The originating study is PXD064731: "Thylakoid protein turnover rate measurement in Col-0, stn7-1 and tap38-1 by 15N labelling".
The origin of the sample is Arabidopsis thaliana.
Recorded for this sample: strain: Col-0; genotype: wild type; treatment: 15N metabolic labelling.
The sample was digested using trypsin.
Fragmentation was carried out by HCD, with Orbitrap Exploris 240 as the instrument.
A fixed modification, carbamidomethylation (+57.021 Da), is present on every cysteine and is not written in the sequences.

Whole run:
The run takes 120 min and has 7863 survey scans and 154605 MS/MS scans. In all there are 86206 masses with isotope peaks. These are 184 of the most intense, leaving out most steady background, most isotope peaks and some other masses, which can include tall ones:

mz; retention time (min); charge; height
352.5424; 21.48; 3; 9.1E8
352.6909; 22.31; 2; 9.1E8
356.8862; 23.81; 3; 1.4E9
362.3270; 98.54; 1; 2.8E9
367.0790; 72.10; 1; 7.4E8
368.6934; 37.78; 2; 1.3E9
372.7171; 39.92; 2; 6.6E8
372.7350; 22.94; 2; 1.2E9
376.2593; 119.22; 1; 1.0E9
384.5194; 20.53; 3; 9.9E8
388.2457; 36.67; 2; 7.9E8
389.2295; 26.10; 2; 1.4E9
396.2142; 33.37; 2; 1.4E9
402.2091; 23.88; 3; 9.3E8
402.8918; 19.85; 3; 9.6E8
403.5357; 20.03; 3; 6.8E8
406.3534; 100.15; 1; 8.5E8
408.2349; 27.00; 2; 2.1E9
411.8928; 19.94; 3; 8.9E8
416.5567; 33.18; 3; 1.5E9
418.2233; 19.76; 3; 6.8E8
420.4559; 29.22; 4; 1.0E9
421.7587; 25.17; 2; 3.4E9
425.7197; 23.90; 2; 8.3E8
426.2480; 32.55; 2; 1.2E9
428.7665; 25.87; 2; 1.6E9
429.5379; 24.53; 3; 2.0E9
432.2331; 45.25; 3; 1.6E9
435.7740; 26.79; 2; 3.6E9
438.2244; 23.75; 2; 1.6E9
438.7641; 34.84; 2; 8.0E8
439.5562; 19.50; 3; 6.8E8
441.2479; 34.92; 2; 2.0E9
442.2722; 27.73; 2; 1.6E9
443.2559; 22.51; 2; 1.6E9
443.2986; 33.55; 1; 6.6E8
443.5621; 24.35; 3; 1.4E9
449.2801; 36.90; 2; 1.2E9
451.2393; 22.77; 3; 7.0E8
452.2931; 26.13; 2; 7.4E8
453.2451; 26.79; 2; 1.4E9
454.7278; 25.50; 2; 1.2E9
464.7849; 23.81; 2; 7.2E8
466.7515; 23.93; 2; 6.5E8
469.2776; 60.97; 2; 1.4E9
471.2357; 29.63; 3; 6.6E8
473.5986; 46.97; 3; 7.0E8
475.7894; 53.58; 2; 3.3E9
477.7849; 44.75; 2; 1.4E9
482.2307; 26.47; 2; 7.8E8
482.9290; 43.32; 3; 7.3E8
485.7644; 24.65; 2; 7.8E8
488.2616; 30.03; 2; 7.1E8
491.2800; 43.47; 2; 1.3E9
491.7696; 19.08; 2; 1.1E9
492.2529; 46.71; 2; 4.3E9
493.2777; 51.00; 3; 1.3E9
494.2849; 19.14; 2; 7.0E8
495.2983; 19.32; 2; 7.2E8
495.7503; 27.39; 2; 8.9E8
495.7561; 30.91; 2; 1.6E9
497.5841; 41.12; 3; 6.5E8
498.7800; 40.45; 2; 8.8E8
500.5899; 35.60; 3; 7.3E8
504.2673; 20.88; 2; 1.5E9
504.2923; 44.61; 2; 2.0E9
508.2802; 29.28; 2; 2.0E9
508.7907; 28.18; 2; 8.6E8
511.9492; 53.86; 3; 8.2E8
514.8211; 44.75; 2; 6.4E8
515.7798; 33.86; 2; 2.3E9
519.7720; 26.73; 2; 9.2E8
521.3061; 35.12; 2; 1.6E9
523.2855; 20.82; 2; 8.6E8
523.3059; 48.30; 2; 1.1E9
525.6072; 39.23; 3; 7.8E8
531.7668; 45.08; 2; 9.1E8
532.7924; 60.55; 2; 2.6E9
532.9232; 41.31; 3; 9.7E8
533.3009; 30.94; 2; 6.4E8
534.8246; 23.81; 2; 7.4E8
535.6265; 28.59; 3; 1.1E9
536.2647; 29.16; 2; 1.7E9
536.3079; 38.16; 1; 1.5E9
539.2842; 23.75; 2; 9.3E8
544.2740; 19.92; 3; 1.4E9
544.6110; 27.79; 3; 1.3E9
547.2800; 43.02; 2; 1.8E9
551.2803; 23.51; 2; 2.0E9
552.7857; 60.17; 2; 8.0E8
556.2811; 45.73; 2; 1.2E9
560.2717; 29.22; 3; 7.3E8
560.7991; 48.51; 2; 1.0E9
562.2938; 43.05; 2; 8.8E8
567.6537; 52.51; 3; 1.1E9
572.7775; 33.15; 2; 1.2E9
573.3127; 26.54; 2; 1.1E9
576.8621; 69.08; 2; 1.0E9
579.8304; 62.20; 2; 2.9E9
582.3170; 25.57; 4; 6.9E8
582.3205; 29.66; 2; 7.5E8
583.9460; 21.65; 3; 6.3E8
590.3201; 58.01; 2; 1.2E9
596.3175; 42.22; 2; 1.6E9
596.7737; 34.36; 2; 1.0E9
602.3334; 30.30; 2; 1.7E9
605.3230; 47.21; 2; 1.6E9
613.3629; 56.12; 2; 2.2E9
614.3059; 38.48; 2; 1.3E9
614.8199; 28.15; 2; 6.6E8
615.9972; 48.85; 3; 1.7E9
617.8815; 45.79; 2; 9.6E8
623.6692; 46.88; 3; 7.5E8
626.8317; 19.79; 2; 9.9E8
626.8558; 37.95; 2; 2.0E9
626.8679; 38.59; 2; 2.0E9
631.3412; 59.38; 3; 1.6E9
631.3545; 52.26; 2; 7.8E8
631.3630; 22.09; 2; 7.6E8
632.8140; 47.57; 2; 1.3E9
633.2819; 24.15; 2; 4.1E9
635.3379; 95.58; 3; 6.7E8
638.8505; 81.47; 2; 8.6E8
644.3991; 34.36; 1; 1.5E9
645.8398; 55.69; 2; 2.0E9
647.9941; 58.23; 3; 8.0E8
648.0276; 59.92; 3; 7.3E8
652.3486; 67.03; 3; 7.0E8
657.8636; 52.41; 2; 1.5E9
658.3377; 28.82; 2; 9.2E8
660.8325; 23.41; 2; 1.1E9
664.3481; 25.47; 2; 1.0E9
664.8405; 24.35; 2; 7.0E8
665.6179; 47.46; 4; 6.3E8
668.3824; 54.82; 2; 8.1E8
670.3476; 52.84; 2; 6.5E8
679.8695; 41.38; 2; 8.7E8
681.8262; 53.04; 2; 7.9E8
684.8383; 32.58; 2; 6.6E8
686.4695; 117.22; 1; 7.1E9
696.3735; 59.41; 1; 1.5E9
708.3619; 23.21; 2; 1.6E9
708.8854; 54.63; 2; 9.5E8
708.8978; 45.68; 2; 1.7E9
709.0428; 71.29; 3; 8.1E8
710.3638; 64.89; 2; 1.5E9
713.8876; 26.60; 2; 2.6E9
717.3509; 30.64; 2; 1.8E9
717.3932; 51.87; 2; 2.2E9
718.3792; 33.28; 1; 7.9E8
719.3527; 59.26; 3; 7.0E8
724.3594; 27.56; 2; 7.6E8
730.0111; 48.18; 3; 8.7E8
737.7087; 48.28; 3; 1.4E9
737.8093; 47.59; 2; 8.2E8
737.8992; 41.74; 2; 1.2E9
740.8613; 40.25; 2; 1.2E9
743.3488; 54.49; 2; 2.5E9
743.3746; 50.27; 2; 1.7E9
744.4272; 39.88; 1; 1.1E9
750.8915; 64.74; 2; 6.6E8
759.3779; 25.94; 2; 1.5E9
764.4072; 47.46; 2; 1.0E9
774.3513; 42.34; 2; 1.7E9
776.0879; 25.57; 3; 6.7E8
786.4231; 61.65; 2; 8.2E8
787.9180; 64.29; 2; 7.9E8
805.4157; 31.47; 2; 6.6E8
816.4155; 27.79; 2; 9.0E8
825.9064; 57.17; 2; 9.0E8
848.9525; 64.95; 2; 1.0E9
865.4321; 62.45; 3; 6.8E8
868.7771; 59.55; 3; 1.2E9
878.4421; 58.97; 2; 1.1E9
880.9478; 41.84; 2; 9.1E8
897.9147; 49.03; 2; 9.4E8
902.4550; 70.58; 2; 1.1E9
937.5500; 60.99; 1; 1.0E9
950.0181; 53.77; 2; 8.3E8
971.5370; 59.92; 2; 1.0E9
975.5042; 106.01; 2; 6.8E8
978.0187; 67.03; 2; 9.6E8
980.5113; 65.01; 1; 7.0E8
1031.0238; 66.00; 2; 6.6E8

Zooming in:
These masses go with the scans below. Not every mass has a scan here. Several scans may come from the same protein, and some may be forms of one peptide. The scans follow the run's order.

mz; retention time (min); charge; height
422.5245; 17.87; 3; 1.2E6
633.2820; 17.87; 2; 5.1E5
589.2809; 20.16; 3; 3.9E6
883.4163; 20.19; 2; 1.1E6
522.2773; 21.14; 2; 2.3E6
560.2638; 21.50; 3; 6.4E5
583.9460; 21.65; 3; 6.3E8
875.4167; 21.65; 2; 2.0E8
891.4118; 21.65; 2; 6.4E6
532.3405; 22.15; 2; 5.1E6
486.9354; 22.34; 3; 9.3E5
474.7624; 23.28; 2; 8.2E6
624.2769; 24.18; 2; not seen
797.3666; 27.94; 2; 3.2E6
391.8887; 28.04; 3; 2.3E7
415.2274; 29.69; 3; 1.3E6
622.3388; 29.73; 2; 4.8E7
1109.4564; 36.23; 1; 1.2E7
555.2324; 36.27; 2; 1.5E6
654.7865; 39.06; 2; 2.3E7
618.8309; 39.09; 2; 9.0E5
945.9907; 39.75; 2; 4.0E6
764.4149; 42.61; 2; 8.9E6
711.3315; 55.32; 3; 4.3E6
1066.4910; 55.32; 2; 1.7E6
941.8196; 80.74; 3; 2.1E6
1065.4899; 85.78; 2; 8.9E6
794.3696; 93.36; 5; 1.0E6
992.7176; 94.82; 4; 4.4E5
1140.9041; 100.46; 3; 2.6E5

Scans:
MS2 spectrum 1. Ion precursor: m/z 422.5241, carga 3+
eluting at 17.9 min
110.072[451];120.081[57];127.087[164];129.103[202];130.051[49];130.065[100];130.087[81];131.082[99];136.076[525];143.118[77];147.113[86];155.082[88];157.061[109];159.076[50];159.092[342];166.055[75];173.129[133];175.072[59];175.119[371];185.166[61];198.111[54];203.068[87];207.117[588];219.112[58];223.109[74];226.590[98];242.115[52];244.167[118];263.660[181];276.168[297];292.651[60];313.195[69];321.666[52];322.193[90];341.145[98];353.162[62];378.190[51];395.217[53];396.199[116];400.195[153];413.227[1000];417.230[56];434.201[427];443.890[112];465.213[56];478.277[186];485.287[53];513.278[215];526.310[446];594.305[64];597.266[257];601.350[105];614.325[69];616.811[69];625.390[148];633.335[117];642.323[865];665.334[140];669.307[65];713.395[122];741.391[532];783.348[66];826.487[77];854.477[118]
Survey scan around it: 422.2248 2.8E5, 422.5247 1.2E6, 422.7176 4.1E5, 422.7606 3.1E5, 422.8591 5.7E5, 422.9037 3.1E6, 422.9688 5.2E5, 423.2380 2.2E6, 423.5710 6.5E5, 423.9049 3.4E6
Matches:
- GPSGSPWYGSDR	near certain, 99%
Annotated peaks:
175.119	y1
434.201	y4
597.266	y5
783.348	y6
155.082	b2
242.115	b3
669.307	b7
465.213	b6-H2O
127.087	a2
136.076	immonium Y
159.092	immonium W

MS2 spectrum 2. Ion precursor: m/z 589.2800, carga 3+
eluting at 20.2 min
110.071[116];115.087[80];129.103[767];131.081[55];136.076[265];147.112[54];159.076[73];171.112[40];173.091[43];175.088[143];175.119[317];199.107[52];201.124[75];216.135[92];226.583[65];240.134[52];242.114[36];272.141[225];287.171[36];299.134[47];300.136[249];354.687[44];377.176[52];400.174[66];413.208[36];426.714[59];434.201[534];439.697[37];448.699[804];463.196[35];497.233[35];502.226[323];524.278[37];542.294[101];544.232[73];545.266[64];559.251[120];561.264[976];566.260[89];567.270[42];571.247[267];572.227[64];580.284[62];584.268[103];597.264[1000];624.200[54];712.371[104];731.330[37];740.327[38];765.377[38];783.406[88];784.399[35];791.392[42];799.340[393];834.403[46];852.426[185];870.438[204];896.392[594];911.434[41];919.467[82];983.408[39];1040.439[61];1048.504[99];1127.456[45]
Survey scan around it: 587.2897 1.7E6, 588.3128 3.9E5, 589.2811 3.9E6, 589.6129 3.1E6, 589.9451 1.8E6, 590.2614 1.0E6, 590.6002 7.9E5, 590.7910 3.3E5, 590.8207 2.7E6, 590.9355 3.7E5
Against scan 1, this peptide measures about 500.27 Da heavier. The peaks in common include that scan's y1, y4 and y5.
Matches:
- ASKPTGPSGSPW[Oxidation]YGSDR	very likely, 90%
Annotated peaks:
175.119	y1
377.176	y3
434.201	y4
597.264	y5
299.134	y5++
799.340	y6
400.174	y6++
896.392	y7
448.699	y7++
983.408	y8
1040.439	y9
1127.456	y10
740.327	y14++
159.076	b2
287.171	b3
542.294	b6
783.406	b9
870.438	b10
272.141	y2-H2O
439.697	y7-H2O++
731.330	y14-H2O++
524.278	b6-H2O
354.687	b8-H2O++
765.377	b9-H2O
852.426	b10-H2O
426.714	b10-H2O++
131.081	a2
171.112	PT-CO internal
199.107	PT internal
216.135	SK internal
242.114	GPS internal
300.136	PW[Oxidation] internal
463.196	PW[Oxidation]Y internal
497.233	PTGPSG internal
136.076	immonium Y

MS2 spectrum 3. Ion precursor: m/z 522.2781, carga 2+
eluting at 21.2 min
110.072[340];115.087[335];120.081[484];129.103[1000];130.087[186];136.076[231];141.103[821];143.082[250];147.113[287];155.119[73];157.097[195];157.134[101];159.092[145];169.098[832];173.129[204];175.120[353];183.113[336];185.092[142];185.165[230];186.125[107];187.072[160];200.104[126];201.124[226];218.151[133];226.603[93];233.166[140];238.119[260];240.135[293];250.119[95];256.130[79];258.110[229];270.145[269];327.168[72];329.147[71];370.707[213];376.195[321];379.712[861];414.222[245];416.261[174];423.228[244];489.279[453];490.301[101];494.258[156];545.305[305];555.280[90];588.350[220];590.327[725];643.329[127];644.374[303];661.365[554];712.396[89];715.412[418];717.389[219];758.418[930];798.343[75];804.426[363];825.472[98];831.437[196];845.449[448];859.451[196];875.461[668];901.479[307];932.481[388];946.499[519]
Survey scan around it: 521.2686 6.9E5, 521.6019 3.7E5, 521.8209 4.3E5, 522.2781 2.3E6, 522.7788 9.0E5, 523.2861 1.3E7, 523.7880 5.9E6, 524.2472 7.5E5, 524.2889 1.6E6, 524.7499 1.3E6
Matches:
- PAASEVLGSGR	near certain, 99%
Annotated peaks:
175.120	y1
376.195	y4
489.279	y5
588.350	y6
717.389	y7
804.426	y8
875.461	y9
946.499	y10
169.098	b2
240.135	b3
327.168	b4
555.280	b6
141.103	a2

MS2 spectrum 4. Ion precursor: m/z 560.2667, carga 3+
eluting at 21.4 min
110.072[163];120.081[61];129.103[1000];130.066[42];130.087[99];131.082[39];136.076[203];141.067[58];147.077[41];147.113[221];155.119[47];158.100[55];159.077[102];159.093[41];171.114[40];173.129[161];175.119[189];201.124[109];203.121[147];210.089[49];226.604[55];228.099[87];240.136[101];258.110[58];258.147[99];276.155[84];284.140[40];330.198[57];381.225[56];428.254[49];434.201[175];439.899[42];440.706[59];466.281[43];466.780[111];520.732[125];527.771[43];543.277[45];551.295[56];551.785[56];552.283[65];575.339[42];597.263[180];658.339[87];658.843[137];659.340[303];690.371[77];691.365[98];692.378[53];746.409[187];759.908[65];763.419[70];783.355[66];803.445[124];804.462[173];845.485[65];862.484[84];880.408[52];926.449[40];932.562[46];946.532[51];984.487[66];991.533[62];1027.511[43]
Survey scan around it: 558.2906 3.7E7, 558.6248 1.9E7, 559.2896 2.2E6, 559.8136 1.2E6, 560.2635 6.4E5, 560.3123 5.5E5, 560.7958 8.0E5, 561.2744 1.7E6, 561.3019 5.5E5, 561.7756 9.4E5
Relative to scan 1, the neutral mass is about 413.23 Da heavier. The peaks in common include that scan's y1, y4, y5 and y6.
Matches:
- SKPTGPSGSPWYGSDR	very likely, 90%
Annotated peaks:
175.119	y1
434.201	y4
597.263	y5
783.355	y6
880.408	y7
440.706	y7++
551.295	b6-NH3
136.076	immonium Y
159.093	immonium W

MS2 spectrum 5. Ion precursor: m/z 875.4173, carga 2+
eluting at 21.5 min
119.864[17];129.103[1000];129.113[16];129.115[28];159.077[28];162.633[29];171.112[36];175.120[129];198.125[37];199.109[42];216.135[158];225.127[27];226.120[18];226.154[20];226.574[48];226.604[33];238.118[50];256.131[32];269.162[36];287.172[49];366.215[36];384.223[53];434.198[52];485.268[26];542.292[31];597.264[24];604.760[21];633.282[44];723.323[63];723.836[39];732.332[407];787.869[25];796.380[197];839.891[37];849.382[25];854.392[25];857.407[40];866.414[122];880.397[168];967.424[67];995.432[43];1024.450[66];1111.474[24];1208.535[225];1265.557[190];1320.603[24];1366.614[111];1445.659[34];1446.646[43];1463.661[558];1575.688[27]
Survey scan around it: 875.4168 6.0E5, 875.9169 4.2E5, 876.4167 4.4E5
Compared with scan 2, this peptide measures about 16.00 Da lighter. The peaks in common include scan 2's b2, b3, b6, y1, y4 and y5. Moved by the same mass, divided by the ion's charge: that scan's y7 to 880.397, y8 to 967.424, y9 to 1024.450, y10 to 1111.474, y14++ to 732.332.
Matches:
- ASKPTGPSGSPWYGSDR	near certain, 99%
Annotated peaks:
175.120	y1
434.198	y4
597.264	y5
880.397	y7
967.424	y8
1024.450	y9
1111.474	y10
1208.535	y11
604.760	y11++
1265.557	y12
633.282	y12++
1366.614	y13
1463.661	y14
732.332	y14++
796.380	y15++
839.891	y16++
159.077	b2
287.172	b3
384.223	b4
485.268	b5
542.292	b6
1575.688	b16
1445.659	y14-H2O
1446.646	y14-NH3
723.323	y14-H2O++
787.869	y15-NH3++
269.162	b3-H2O
366.215	b4-H2O
866.414	precursor-H2O++
171.112	PT-CO internal
198.125	SK-H2O internal
199.109	PT internal
216.135	SK internal
226.154	KP internal
238.118	PTG-H2O internal
256.131	PTG internal
129.113	immonium R

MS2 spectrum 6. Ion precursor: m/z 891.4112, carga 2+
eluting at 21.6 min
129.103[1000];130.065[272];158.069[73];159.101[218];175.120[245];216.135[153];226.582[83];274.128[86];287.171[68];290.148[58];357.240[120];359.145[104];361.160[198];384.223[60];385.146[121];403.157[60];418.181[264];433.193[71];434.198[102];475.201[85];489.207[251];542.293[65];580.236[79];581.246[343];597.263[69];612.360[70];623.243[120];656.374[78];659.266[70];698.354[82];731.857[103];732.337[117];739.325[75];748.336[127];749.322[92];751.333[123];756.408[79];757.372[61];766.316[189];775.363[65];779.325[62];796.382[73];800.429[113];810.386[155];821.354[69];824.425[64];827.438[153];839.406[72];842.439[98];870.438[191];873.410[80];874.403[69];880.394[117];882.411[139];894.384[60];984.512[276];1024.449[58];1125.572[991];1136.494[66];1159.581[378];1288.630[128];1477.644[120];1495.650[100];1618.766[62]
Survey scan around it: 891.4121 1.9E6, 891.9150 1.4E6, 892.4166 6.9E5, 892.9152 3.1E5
Matches:
- ASKPTGPSGSPW[Dioxidation]YGSDR	long shot, 35%
Annotated peaks:
175.120	y1
290.148	y2
434.198	y4
597.263	y5
1495.650	y14
748.336	y14++
287.171	b3
384.223	b4
542.293	b6
870.438	b10
580.236	y5-NH3
894.384	y7-H2O
1477.644	y14-H2O
739.325	y14-H2O++
842.439	a10
882.411	precursor-H2O++

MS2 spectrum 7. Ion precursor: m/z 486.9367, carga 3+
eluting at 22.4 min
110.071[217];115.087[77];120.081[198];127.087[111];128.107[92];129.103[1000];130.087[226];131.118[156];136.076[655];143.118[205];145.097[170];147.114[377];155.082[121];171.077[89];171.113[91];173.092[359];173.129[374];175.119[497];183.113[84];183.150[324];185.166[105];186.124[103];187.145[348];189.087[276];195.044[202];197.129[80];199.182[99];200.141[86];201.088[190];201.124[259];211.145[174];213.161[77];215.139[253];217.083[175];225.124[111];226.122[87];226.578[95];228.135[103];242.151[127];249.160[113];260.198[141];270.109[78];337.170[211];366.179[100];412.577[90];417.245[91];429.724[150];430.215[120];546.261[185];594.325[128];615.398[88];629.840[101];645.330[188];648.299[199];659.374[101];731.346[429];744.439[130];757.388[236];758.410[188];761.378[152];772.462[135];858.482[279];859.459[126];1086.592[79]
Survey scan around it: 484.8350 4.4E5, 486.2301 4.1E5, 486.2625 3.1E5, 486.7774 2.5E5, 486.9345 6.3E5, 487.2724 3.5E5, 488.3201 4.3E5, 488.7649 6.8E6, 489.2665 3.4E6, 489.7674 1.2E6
Matches:
- VTATDINEAQLKR	near certain, 99%
Annotated peaks:
175.119	y1
615.398	y5
744.439	y6
858.482	y7
1086.592	y9
594.325	y10++
629.840	y11++
201.124	b2
200.141	y3-NH3++
183.113	b2-H2O
173.129	a2

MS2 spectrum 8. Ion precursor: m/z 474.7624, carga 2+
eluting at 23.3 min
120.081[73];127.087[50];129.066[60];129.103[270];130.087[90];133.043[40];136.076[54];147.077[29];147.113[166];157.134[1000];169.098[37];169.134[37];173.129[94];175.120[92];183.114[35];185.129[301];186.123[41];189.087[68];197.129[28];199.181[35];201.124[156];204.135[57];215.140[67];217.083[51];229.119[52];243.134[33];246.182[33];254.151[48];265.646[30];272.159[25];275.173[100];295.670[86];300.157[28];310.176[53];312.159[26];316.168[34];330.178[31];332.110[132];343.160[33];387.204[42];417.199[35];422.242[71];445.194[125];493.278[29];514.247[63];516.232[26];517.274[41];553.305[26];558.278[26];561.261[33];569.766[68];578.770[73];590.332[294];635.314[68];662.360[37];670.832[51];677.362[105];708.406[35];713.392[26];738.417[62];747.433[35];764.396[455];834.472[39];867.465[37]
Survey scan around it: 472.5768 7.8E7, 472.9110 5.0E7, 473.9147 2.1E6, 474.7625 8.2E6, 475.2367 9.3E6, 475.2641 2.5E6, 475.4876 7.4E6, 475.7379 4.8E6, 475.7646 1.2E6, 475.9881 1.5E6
Matches:
- ALSSPAFAGK	near certain, 99%
Annotated peaks:
147.113	y1
204.135	y2
275.173	y3
422.242	y4
493.278	y5
590.332	y6
295.670	y6++
677.362	y7
764.396	y8
185.129	b2
272.159	b3
129.103	y1-H2O
130.087	y1-NH3
186.123	y2-H2O
330.178	y7-H2O++
254.151	b3-H2O
157.134	a2
129.066	AG internal
169.098	PA internal
173.129	LS-CO internal
183.114	LS-H2O internal
201.124	LS internal
316.168	PAF internal
343.160	SSPA internal
387.204	PAFA internal
120.081	immonium F

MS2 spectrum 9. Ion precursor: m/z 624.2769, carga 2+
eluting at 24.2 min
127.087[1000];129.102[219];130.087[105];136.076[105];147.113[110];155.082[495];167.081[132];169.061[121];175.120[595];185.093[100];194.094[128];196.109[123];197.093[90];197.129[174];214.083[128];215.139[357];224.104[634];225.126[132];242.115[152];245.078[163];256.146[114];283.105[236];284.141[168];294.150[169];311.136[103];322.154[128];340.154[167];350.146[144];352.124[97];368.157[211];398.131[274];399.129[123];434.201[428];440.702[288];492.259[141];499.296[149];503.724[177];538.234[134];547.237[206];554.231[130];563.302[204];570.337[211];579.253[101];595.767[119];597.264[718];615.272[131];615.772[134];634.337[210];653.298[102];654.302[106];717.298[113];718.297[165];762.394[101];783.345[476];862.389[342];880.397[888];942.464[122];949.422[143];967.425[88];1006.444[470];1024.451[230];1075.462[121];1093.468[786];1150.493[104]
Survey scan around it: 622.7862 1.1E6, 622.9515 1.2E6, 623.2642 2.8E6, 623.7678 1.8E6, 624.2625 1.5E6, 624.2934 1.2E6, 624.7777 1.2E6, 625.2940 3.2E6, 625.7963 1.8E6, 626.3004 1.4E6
Compared with scan 1, this peptide measures about 18.01 Da lighter. The peaks in common include scan 1's b2, b3, y1, y4, y5 and y6.
Matches:
- GPSGS[Dehydrated]PWYGSDR	very likely, 85%
Annotated peaks:
175.120	y1
434.201	y4
597.264	y5
783.345	y6
880.397	y7
440.702	y7++
949.422	y8
1006.444	y9
503.724	y9++
1093.468	y10
547.237	y10++
595.767	y11++
155.082	b2
242.115	b3
368.157	b5
579.253	y5-H2O
862.389	y7-H2O
1075.462	y10-H2O
538.234	y10-H2O++
224.104	b3-H2O
350.146	b5-H2O
127.087	a2
615.272	precursor-H2O++
167.081	S[Dehydrated]P internal
185.093	PS internal
214.083	SGS[Dehydrated] internal
256.146	PW-CO internal
284.141	PW internal
311.136	PSGS[Dehydrated] internal
136.076	immonium Y
615.772	precursor-H2O++ 13C

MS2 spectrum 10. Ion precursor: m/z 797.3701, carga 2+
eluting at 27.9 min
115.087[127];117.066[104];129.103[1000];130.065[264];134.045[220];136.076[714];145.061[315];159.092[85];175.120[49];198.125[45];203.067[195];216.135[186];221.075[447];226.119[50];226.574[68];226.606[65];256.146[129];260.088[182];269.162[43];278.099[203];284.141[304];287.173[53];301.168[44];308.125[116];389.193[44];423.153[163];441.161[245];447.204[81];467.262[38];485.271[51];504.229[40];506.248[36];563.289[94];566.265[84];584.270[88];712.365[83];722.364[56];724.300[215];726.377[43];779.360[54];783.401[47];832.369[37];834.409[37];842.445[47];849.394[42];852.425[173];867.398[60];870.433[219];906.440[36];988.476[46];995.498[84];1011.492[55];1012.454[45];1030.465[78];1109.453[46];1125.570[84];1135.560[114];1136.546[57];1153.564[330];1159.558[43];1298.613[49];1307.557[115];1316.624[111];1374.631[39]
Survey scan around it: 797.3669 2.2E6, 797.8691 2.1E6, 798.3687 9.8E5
Relative to scan 5, the neutral mass is about 156.09 Da lighter. Shared peaks include that scan's b3 and b5. Moved by the same mass: that scan's y4 to 278.099 (y3 here), y5 to 441.161 (y4 here), y7 to 724.300 (y6 here), y12 to 1109.453 (y11 here), y14 to 1307.557 (y13 here).
Matches:
- ASKPTGPSGSPWYGSD	near certain, 99%
Annotated peaks:
134.045	y1
221.075	y2
278.099	y3
441.161	y4
724.300	y6
1109.453	y11
1307.557	y13
287.173	b3
485.271	b5
726.377	b8
783.401	b9
870.433	b10
1153.564	b12
1316.624	b13
203.067	y2-H2O
260.088	y3-H2O
423.153	y4-H2O
269.162	b3-H2O
467.262	b5-H2O
852.425	b10-H2O
1135.560	b12-H2O
1136.546	b12-NH3
1298.613	b13-H2O
1125.570	a12
117.066	SG-CO internal
145.061	SG internal
198.125	SK-H2O internal
216.135	SK internal
256.146	PW-CO internal
284.141	PW internal
308.125	YGS internal
447.204	PWY internal
136.076	immonium Y
159.092	immonium W

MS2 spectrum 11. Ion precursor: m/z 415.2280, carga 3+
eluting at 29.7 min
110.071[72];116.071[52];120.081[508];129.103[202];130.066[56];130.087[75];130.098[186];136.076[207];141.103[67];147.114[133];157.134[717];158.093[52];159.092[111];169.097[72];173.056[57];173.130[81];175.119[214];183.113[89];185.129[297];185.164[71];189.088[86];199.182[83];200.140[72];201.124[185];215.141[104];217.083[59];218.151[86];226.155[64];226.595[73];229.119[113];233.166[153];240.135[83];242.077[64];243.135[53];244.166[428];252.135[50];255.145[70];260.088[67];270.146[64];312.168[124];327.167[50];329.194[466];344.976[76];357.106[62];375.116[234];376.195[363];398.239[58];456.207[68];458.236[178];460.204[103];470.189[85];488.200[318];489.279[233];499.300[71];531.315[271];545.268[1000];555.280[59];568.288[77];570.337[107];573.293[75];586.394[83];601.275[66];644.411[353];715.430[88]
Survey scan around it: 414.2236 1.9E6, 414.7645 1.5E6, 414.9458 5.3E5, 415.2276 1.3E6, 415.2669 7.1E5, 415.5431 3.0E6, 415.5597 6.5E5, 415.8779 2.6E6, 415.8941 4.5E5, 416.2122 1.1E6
Compared with scan 3, this peptide measures about 200.12 Da heavier. Shared peaks include that scan's y1, y4 and y5.
Matches:
- LSPAASEVLGSGR	very likely, 90%
Annotated peaks:
175.119	y1
376.195	y4
489.279	y5
201.124	b2
158.093	y1-NH3
570.337	y6-H2O
183.113	b2-H2O
173.130	a2
Likely also present: IDGSDIVSEGPR (3+), giving b2 229.119, y3 329.194, y4 458.236, b5 488.200, y5 545.268

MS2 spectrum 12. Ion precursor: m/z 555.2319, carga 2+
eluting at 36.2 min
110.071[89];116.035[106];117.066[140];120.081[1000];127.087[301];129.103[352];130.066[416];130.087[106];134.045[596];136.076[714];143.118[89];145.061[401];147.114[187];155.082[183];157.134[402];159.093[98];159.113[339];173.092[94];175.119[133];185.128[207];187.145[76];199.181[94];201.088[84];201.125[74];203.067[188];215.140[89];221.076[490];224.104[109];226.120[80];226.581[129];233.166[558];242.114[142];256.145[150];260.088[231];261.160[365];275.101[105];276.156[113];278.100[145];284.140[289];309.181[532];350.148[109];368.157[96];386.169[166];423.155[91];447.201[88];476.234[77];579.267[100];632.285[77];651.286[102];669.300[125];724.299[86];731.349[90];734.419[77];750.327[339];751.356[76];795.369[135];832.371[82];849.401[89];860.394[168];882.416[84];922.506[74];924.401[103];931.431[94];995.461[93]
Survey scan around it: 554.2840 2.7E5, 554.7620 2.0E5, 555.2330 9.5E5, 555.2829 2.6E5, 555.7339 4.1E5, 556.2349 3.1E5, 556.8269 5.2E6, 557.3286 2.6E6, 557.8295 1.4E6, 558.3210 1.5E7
Against scan 1, this peptide measures about 156.10 Da lighter. Shared peaks include that scan's b2, b3 and b7. Moved by the same mass: scan 1's y4 to 278.100 (y3 here).
Matches:
- GPSGSPWYGSD	near certain, 99%
Annotated peaks:
134.045	y1
221.076	y2
278.100	y3
724.299	y6
155.082	b2
242.114	b3
386.169	b5
669.300	b7
832.371	b8
116.035	y1-H2O
203.067	y2-H2O
260.088	y3-H2O
423.155	y4-H2O
224.104	b3-H2O
368.157	b5-H2O
651.286	b7-H2O
127.087	a2
447.201	PWY internal
136.076	immonium Y
159.093	immonium W

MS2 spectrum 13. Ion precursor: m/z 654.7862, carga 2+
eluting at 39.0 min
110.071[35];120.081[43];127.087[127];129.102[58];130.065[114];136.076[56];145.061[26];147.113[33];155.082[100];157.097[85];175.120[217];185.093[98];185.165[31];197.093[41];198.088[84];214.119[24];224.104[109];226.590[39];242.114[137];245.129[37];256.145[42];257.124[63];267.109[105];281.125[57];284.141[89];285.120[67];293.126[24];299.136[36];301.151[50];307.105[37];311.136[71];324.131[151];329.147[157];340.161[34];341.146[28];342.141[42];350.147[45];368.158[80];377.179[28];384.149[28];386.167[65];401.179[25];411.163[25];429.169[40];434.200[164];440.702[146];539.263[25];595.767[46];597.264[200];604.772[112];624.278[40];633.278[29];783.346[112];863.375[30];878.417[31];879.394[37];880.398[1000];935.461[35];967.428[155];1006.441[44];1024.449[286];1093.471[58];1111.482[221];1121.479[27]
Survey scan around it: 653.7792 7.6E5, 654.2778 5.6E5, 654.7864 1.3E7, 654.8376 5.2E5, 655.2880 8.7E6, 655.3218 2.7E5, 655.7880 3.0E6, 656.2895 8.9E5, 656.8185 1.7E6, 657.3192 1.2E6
Relative to scan 1, this peptide measures about 43.01 Da heavier. The peaks in common include that scan's y1, y4, y5 and y6. Moved by the same mass: that scan's b2 to 198.088, b3 to 285.120.
Matches:
- [Carbamyl]-GPSGSPWYGSDR	very likely, 85%
Annotated peaks:
175.120	y1
377.179	y3
434.200	y4
597.264	y5
783.346	y6
880.398	y7
440.702	y7++
967.428	y8
1024.449	y9
1111.482	y10
604.772	y11++
198.088	b2
285.120	b3
342.141	b4
429.169	b5
863.375	y7-NH3
1006.441	y9-H2O
1093.471	y10-H2O
595.767	y11-H2O++
267.109	b3-H2O
324.131	b4-H2O
411.163	b5-H2O
257.124	a3
401.179	a5
145.061	SG internal
157.097	PS-CO internal
185.093	PS internal
224.104	PSG-H2O internal
242.114	PSG internal
256.145	PW-CO internal
284.141	PW internal
329.147	PSGS internal
136.076	immonium Y

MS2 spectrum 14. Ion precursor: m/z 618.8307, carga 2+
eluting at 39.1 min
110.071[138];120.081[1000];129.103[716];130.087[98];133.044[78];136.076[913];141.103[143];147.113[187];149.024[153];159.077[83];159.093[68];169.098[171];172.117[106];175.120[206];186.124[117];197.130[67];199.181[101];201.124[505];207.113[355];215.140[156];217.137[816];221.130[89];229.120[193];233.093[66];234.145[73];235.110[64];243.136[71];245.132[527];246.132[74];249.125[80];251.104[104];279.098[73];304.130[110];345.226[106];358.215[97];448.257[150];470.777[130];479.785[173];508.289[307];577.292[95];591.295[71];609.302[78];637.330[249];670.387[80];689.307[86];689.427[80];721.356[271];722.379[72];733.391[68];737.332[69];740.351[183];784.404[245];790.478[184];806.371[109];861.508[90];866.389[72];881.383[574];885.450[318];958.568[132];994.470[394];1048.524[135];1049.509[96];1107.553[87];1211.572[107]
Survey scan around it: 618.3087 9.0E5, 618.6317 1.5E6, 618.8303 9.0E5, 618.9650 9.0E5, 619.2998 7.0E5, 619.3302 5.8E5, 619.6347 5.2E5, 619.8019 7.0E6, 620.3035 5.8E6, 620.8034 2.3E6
Matches:
- YDPATGLLTGTK	very likely, 90%
Annotated peaks:
147.113	y1
689.427	y7
790.478	y8
861.508	y9
958.568	y10
479.785	y10++
279.098	b2
129.103	y1-H2O
130.087	y1-NH3
470.777	y10-H2O++
251.104	a2
136.076	immonium Y

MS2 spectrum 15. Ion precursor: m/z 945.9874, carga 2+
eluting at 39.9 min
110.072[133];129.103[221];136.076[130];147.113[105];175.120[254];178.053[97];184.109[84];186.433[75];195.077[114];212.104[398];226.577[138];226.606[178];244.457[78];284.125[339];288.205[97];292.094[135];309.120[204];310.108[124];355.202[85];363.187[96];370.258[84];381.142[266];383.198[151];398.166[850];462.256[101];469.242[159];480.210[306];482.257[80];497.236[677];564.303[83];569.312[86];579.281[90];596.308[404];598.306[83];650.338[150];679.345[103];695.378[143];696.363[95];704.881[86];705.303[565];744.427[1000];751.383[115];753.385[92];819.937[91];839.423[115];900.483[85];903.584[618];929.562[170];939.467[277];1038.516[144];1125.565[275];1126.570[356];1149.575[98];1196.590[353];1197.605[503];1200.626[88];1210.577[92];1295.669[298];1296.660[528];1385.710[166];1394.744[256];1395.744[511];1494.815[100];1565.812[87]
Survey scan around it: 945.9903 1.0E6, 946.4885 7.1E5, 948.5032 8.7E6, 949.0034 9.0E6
Matches:
- NPDAVVVASVTSTSTVESK	near certain, 99%
Annotated peaks:
147.113	y1
363.187	y3
462.256	y4
650.338	y6
751.383	y7
939.467	y9
1038.516	y10
1125.565	y11
1196.590	y12
1295.669	y13
1394.744	y14
212.104	b2
398.166	b4
497.236	b5
596.308	b6
695.378	b7
129.103	y1-H2O
195.077	b2-NH3
309.120	b3-H2O
310.108	b3-NH3
381.142	b4-NH3
480.210	b5-NH3
579.281	b6-NH3
184.109	a2
469.242	a5
284.125	PDA internal
1126.570	y11 13C

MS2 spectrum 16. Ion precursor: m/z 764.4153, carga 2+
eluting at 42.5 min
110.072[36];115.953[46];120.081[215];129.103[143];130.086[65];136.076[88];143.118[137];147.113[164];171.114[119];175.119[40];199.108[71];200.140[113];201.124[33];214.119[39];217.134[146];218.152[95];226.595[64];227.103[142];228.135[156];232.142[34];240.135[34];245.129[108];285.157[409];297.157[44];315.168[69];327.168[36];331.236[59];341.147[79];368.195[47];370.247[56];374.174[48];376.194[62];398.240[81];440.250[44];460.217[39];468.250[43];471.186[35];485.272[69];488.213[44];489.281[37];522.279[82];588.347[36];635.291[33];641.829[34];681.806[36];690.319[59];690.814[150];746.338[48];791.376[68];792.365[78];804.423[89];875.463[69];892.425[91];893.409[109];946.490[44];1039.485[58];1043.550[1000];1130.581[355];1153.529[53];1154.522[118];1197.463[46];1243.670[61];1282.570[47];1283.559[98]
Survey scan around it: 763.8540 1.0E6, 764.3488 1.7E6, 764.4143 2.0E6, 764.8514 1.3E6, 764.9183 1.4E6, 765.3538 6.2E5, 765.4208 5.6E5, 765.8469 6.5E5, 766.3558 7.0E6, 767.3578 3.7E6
Compared with scan 11, this peptide measures about 284.15 Da heavier. Recurring here: that scan's y1, y4 and y5. Shifted by that mass: that scan's b2 to 485.272 (b5 here).
Matches:
- AVNLSPAASEVLGSGR	near certain, 99%
Annotated peaks:
175.119	y1
232.142	y2
376.194	y4
489.281	y5
588.347	y6
804.423	y8
875.463	y9
946.490	y10
1043.550	y11
522.279	y11++
1130.581	y12
1243.670	y13
171.114	b2
285.157	b3
398.240	b4
485.272	b5
468.250	b5-NH3
143.118	a2
370.247	a4
200.140	NL-CO internal
201.124	LS internal
214.119	VN internal
228.135	NL internal
240.135	PAA internal
297.157	NLS-H2O internal
315.168	NLS internal
327.168	SPAA internal
Likely also present: FPENFTGCQDLAK (2+), giving y1 147.113, y2 218.152, b2 245.129, y3 331.236, b3 374.174, b4 488.213, y7 791.376, y8 892.425, y9 1039.485, y10 1153.529, y11 1282.570

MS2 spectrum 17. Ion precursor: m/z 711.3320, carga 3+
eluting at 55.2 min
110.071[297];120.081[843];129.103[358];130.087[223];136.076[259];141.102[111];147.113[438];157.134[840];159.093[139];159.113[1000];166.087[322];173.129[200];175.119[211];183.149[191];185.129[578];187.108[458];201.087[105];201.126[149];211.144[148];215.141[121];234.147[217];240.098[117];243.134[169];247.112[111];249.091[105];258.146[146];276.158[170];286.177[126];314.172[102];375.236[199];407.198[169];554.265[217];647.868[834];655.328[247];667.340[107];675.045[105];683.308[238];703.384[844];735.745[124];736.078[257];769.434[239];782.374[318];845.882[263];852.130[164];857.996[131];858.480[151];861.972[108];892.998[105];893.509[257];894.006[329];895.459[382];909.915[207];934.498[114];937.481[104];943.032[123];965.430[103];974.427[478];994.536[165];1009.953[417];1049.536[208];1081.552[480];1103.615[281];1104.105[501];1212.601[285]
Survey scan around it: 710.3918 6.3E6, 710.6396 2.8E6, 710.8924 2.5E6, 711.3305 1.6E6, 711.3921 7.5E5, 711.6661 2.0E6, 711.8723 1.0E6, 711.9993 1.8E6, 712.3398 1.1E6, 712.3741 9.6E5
Matches:
- LAEQAERYEEMVEFMEK	near certain, 99%
Annotated peaks:
147.113	y1
276.158	y2
407.198	y3
554.265	y4
683.308	y5
782.374	y6
845.882	y13++
909.915	y14++
974.427	y15++
1009.953	y16++
185.129	b2
314.172	b3
129.103	y1-H2O
130.087	y1-NH3
258.146	y2-H2O
965.430	y15-H2O++
157.134	a2
286.177	a3
120.081	immonium F
136.076	immonium Y

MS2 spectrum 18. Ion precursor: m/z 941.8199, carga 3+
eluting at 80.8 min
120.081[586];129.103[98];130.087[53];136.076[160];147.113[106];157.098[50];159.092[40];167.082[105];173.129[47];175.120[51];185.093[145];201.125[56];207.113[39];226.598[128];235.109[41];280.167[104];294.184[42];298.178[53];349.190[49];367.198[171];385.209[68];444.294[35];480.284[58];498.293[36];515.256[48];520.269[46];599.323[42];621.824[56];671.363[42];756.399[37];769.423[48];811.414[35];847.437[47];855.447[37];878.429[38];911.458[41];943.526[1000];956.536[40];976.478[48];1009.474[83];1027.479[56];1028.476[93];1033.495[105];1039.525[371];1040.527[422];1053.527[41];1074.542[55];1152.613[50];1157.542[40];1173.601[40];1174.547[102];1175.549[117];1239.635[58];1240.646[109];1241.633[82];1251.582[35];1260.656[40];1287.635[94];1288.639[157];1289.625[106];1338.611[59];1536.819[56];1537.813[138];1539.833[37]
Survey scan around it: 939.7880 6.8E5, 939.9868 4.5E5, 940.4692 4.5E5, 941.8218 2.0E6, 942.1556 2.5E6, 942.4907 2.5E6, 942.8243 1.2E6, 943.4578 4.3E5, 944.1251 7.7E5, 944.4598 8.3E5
Matches:
- YAYKDDALSFIPSISLPSNAASFAFK	very likely, 90%
Annotated peaks:
147.113	y1
294.184	y2
599.323	y5
855.447	y8
1039.525	y10
520.269	y10++
1152.613	y11
1239.635	y12
1536.819	y15
235.109	b2
1027.479	b9
1174.547	b10
1287.635	b11
129.103	y1-H2O
130.087	y1-NH3
1009.474	b9-H2O
207.113	a2
280.167	IPS-H2O internal
298.178	IPS internal
385.209	PSIS internal
498.293	PSISL internal
120.081	immonium F
136.076	immonium Y
1040.527	y10 13C
1175.549	b10 13C

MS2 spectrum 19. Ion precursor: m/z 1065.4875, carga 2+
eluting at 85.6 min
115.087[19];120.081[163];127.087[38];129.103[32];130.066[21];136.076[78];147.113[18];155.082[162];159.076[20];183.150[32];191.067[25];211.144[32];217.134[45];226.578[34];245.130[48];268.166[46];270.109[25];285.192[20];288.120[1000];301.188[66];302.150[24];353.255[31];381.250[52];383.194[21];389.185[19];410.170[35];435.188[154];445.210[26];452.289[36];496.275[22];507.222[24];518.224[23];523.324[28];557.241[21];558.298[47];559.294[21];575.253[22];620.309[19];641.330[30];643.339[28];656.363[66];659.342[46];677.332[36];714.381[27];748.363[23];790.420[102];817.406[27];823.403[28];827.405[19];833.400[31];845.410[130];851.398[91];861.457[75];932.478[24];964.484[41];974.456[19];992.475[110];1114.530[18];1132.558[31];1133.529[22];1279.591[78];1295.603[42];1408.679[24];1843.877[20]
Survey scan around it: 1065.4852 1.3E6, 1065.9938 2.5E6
Matches:
- YLGPFSGEPPSYLTGEFPGD	very likely, 90%
Annotated peaks:
191.067	y2
288.120	y3
435.188	y4
1279.591	y12
851.398	b8
1295.603	b12
1408.679	b13
270.109	y3-H2O
1114.530	b11-H2O
823.403	a8
127.087	GP-CO internal
155.082	GP internal
159.076	TG internal
217.134	PF-CO internal
245.130	PF internal
268.166	LGP internal
302.150	GPF internal
389.185	GPFS internal
445.210	PPSY internal
518.224	PFSGE internal
558.298	PPSYL internal
659.342	PPSYLT internal
120.081	immonium F
136.076	immonium Y

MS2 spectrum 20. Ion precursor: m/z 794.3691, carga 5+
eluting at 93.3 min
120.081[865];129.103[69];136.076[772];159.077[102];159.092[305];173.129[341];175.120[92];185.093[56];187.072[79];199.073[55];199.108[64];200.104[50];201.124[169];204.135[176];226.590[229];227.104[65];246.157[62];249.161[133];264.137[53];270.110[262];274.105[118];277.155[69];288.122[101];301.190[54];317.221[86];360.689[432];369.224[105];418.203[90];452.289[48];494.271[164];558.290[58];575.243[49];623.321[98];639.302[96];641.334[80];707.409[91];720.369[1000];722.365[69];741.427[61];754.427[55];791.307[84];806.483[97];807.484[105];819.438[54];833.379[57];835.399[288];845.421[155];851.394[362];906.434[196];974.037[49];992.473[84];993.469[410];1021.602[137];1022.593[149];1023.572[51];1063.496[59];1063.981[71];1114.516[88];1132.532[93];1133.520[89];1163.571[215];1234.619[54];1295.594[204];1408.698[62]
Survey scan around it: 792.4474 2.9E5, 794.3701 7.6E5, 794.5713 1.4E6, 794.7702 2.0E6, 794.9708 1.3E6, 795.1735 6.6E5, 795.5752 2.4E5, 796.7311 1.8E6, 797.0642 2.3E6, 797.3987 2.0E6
Compared with scan 19, the neutral mass is about 1837.85 Da heavier. Recurring here: scan 19's b8, b12 and b13.
Matches:
- YLGPFSGEPPSYLTGEFPGDYGWDTAGLSADPETFAR	very likely, 90%
Annotated peaks:
175.120	y1
246.157	y2
494.271	y4
623.321	y5
720.369	y6
360.689	y6++
835.399	y7
418.203	y7++
906.434	y8
993.469	y9
1163.571	y11
1234.619	y12
1063.496	y20++
277.155	b2
722.365	b7
851.394	b8
1132.532	b11
1295.594	b12
1408.698	b13
833.379	b8-H2O
1114.516	b11-H2O
249.161	a2
159.077	TG internal
173.129	LS-CO internal
185.093	PS internal
187.072	GE internal
199.108	EP-CO internal
201.124	LS internal
227.104	EP internal
270.110	PGD internal
274.105	SGE internal
288.122	TGE internal
120.081	immonium F
136.076	immonium Y
159.092	immonium W

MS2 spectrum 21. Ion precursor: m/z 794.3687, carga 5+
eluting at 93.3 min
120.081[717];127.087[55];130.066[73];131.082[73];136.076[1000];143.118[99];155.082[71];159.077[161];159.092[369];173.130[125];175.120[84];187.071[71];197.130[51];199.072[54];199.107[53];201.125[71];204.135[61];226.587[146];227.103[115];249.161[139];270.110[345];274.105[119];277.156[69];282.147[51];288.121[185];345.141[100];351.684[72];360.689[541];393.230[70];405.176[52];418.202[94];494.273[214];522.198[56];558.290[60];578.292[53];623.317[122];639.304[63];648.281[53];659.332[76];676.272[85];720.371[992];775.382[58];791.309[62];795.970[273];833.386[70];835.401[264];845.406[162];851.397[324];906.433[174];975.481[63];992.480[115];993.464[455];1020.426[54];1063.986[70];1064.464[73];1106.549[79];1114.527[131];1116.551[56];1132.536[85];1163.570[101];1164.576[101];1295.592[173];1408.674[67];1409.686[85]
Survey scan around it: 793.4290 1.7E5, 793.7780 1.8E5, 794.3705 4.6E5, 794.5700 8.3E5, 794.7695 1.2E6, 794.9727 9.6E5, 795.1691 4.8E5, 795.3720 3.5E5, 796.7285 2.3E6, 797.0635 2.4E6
The same precursor as scan 20 and at about the same time. The peaks in common include scan 20's y5, y6, y6++, y7, y7++, y8, y9 and y11.
Matches:
- YLGPFSGEPPSYLTGEFPGDYGWDTAGLSADPETFAR	very likely, 90%
Annotated peaks:
175.120	y1
393.230	y3
494.273	y4
623.317	y5
720.371	y6
360.689	y6++
835.401	y7
418.202	y7++
906.433	y8
993.464	y9
1106.549	y10
1163.570	y11
277.156	b2
578.292	b5
851.397	b8
1132.536	b11
1295.592	b12
1408.674	b13
351.684	y6-H2O++
659.332	y13-H2O++
833.386	b8-H2O
1114.527	b11-H2O
249.161	a2
127.087	GP-CO internal
131.082	TG-CO internal
155.082	GP internal
159.077	TG internal
173.130	LS-CO internal
187.071	GE internal
199.107	EP-CO internal
201.125	LS internal
227.103	EP internal
270.110	PGD internal
274.105	SGE internal
282.147	PPS internal
288.121	TGE internal
345.141	DTAG internal
522.198	DYGW internal
558.290	PPSYL internal
676.272	PGDYGW internal
120.081	immonium F
136.076	immonium Y
159.092	immonium W
1164.576	y11 13C
1409.686	b13 13C

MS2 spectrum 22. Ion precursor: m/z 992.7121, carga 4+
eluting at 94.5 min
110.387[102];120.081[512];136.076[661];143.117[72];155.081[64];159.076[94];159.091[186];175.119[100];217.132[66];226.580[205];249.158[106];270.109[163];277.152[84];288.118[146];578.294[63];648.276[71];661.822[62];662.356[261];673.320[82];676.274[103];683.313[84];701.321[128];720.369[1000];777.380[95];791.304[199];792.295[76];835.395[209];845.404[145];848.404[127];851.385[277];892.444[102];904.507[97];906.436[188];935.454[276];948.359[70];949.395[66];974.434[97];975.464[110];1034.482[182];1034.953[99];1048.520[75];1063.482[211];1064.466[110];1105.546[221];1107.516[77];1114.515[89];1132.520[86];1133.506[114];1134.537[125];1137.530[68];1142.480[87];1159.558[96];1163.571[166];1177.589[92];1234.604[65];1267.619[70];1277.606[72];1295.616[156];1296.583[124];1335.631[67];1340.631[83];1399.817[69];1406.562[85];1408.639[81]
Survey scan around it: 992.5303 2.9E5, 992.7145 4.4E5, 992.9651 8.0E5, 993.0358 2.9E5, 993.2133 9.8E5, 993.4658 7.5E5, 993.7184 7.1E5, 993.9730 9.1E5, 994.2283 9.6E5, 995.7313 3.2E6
The same neutral mass as scan 20, at another charge. Shared peaks include that scan's b12, y1, y6, y7, y8, y11, y12 and y20++.
Matches:
- YLGPFSGEPPSYLTGEFPGDYGWDTAGLSADPETFAR	very likely, 90%
Annotated peaks:
175.119	y1
720.369	y6
835.395	y7
906.436	y8
1163.571	y11
1234.604	y12
1335.631	y13
1063.482	y20++
277.152	b2
578.294	b5
851.385	b8
1132.520	b11
1295.616	b12
975.464	y9-H2O
1114.515	b11-H2O
1277.606	b12-H2O
249.158	a2
155.081	GP internal
159.076	TG internal
270.109	PGD internal
288.118	TGE internal
676.274	PGDYGW internal
120.081	immonium F
136.076	immonium Y
159.091	immonium W

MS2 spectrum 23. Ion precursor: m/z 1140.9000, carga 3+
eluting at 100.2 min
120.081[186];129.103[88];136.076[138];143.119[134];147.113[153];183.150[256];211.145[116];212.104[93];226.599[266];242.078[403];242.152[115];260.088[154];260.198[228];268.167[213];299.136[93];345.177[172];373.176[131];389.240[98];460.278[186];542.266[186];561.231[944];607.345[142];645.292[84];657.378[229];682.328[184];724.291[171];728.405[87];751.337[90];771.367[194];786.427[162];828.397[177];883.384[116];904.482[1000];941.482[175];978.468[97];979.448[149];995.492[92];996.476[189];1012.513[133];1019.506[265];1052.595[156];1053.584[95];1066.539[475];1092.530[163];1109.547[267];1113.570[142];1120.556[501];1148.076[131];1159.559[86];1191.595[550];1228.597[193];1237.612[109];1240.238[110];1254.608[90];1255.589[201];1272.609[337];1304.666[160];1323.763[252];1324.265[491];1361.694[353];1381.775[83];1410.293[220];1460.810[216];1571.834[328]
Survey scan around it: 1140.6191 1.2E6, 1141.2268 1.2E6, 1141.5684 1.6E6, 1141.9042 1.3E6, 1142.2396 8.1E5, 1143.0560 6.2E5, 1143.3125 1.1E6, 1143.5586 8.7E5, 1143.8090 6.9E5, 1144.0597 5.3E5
Matches:
- DGPLGESEDLLYPGGSFDPLGLATDPEAFAELK	very likely, 90%
Annotated peaks:
147.113	y1
260.198	y2
389.240	y3
460.278	y4
607.345	y5
904.482	y8
1019.506	y9
1120.556	y10
1191.595	y11
1304.666	y12
1361.694	y13
1571.834	y15
786.427	y15++
1066.539	y21++
1148.076	y22++
129.103	y1-H2O
212.104	PGG internal
242.152	GLA internal
268.167	GPL internal
299.136	PGGS internal
561.231	PGGSFD internal
645.292	PEAFAE internal
120.081	immonium F
136.076	immonium Y

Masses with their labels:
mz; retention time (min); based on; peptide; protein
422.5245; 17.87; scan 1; GPSGSPWYGSDR; LHCB1.1 (or a close relative)
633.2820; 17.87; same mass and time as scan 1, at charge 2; GPSGSPWYGSDR; LHCB1.1 (or a close relative)
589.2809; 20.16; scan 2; ASKPTGPSGSPW[Oxidation]YGSDR; a variant or close relative of LHCB1.1
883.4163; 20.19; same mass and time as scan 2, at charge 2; ASKPTGPSGSPW[Oxidation]YGSDR; a variant or close relative of LHCB1.1
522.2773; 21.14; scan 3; PAASEVLGSGR; LHCB1.1 (or a close relative)
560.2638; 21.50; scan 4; SKPTGPSGSPWYGSDR; a variant or close relative of LHCB1.1
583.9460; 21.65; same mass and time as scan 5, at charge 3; ASKPTGPSGSPWYGSDR; a variant or close relative of LHCB1.1
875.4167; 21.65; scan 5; ASKPTGPSGSPWYGSDR; a variant or close relative of LHCB1.1
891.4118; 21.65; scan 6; ASKPTGPSGSPW[Dioxidation]YGSDR (only a guess); a variant or close relative of LHCB1.1, if the peptide is right
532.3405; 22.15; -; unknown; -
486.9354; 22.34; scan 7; VTATDINEAQLKR; S-adenosyl-L-methionine-dependent methyltransferases superfamily protein (F4I0B5)
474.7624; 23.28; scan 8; ALSSPAFAGK; LHCB1.1 (or a close relative)
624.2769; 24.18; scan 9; GPSGS[Dehydrated]PWYGSDR; LHCB1.1 (or a close relative)
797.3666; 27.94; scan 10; ASKPTGPSGSPWYGSD; a variant or close relative of LHCB1.1
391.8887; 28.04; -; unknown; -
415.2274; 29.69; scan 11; LSPAASEVLGSGR; LHCB1.1 (or a close relative)
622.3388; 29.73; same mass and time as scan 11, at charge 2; LSPAASEVLGSGR; LHCB1.1 (or a close relative)
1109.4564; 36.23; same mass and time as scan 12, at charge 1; GPSGSPWYGSD; LHCB1.1 (or a close relative)
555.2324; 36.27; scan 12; GPSGSPWYGSD; LHCB1.1 (or a close relative)
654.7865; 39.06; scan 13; [Carbamyl]-GPSGSPWYGSDR; LHCB1.1 (or a close relative)
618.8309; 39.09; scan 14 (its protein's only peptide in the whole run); YDPATGLLTGTK; UDP-N-acetylglucosamine--dolichyl-phosphate N-acetylglucosaminephosphotransferase (A0A654F268) (rests on one peptide)
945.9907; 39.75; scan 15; NPDAVVVASVTSTSTVESK; At4g13200
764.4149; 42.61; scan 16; AVNLSPAASEVLGSGR; LHCB1.1
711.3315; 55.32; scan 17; LAEQAERYEEMVEFMEK; GRF1 (or a close relative)
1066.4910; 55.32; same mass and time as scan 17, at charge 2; LAEQAERYEEMVEFMEK; GRF1 (or a close relative)
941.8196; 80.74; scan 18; YAYKDDALSFIPSISLPSNAASFAFK; OEP37
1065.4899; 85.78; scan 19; YLGPFSGEPPSYLTGEFPGD; a variant or close relative of LHCB1.1
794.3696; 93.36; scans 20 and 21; YLGPFSGEPPSYLTGEFPGDYGWDTAGLSADPETFAR; a variant or close relative of LHCB1.1
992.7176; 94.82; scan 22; YLGPFSGEPPSYLTGEFPGDYGWDTAGLSADPETFAR; a variant or close relative of LHCB1.1
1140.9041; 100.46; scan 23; DGPLGESEDLLYPGGSFDPLGLATDPEAFAELK; a variant or close relative of LHCB1.1

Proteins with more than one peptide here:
- Scans 1, 2, 3, 4, 5, 8, 9, 10, 11, 12, 13, 16, 19, 20, 21, 22 and 23: 12 peptides of Chlorophyll a-b binding protein 2, chloroplastic (LHCB1.1, P0CJ48) or of its close relatives. Scan 6 may belong here too.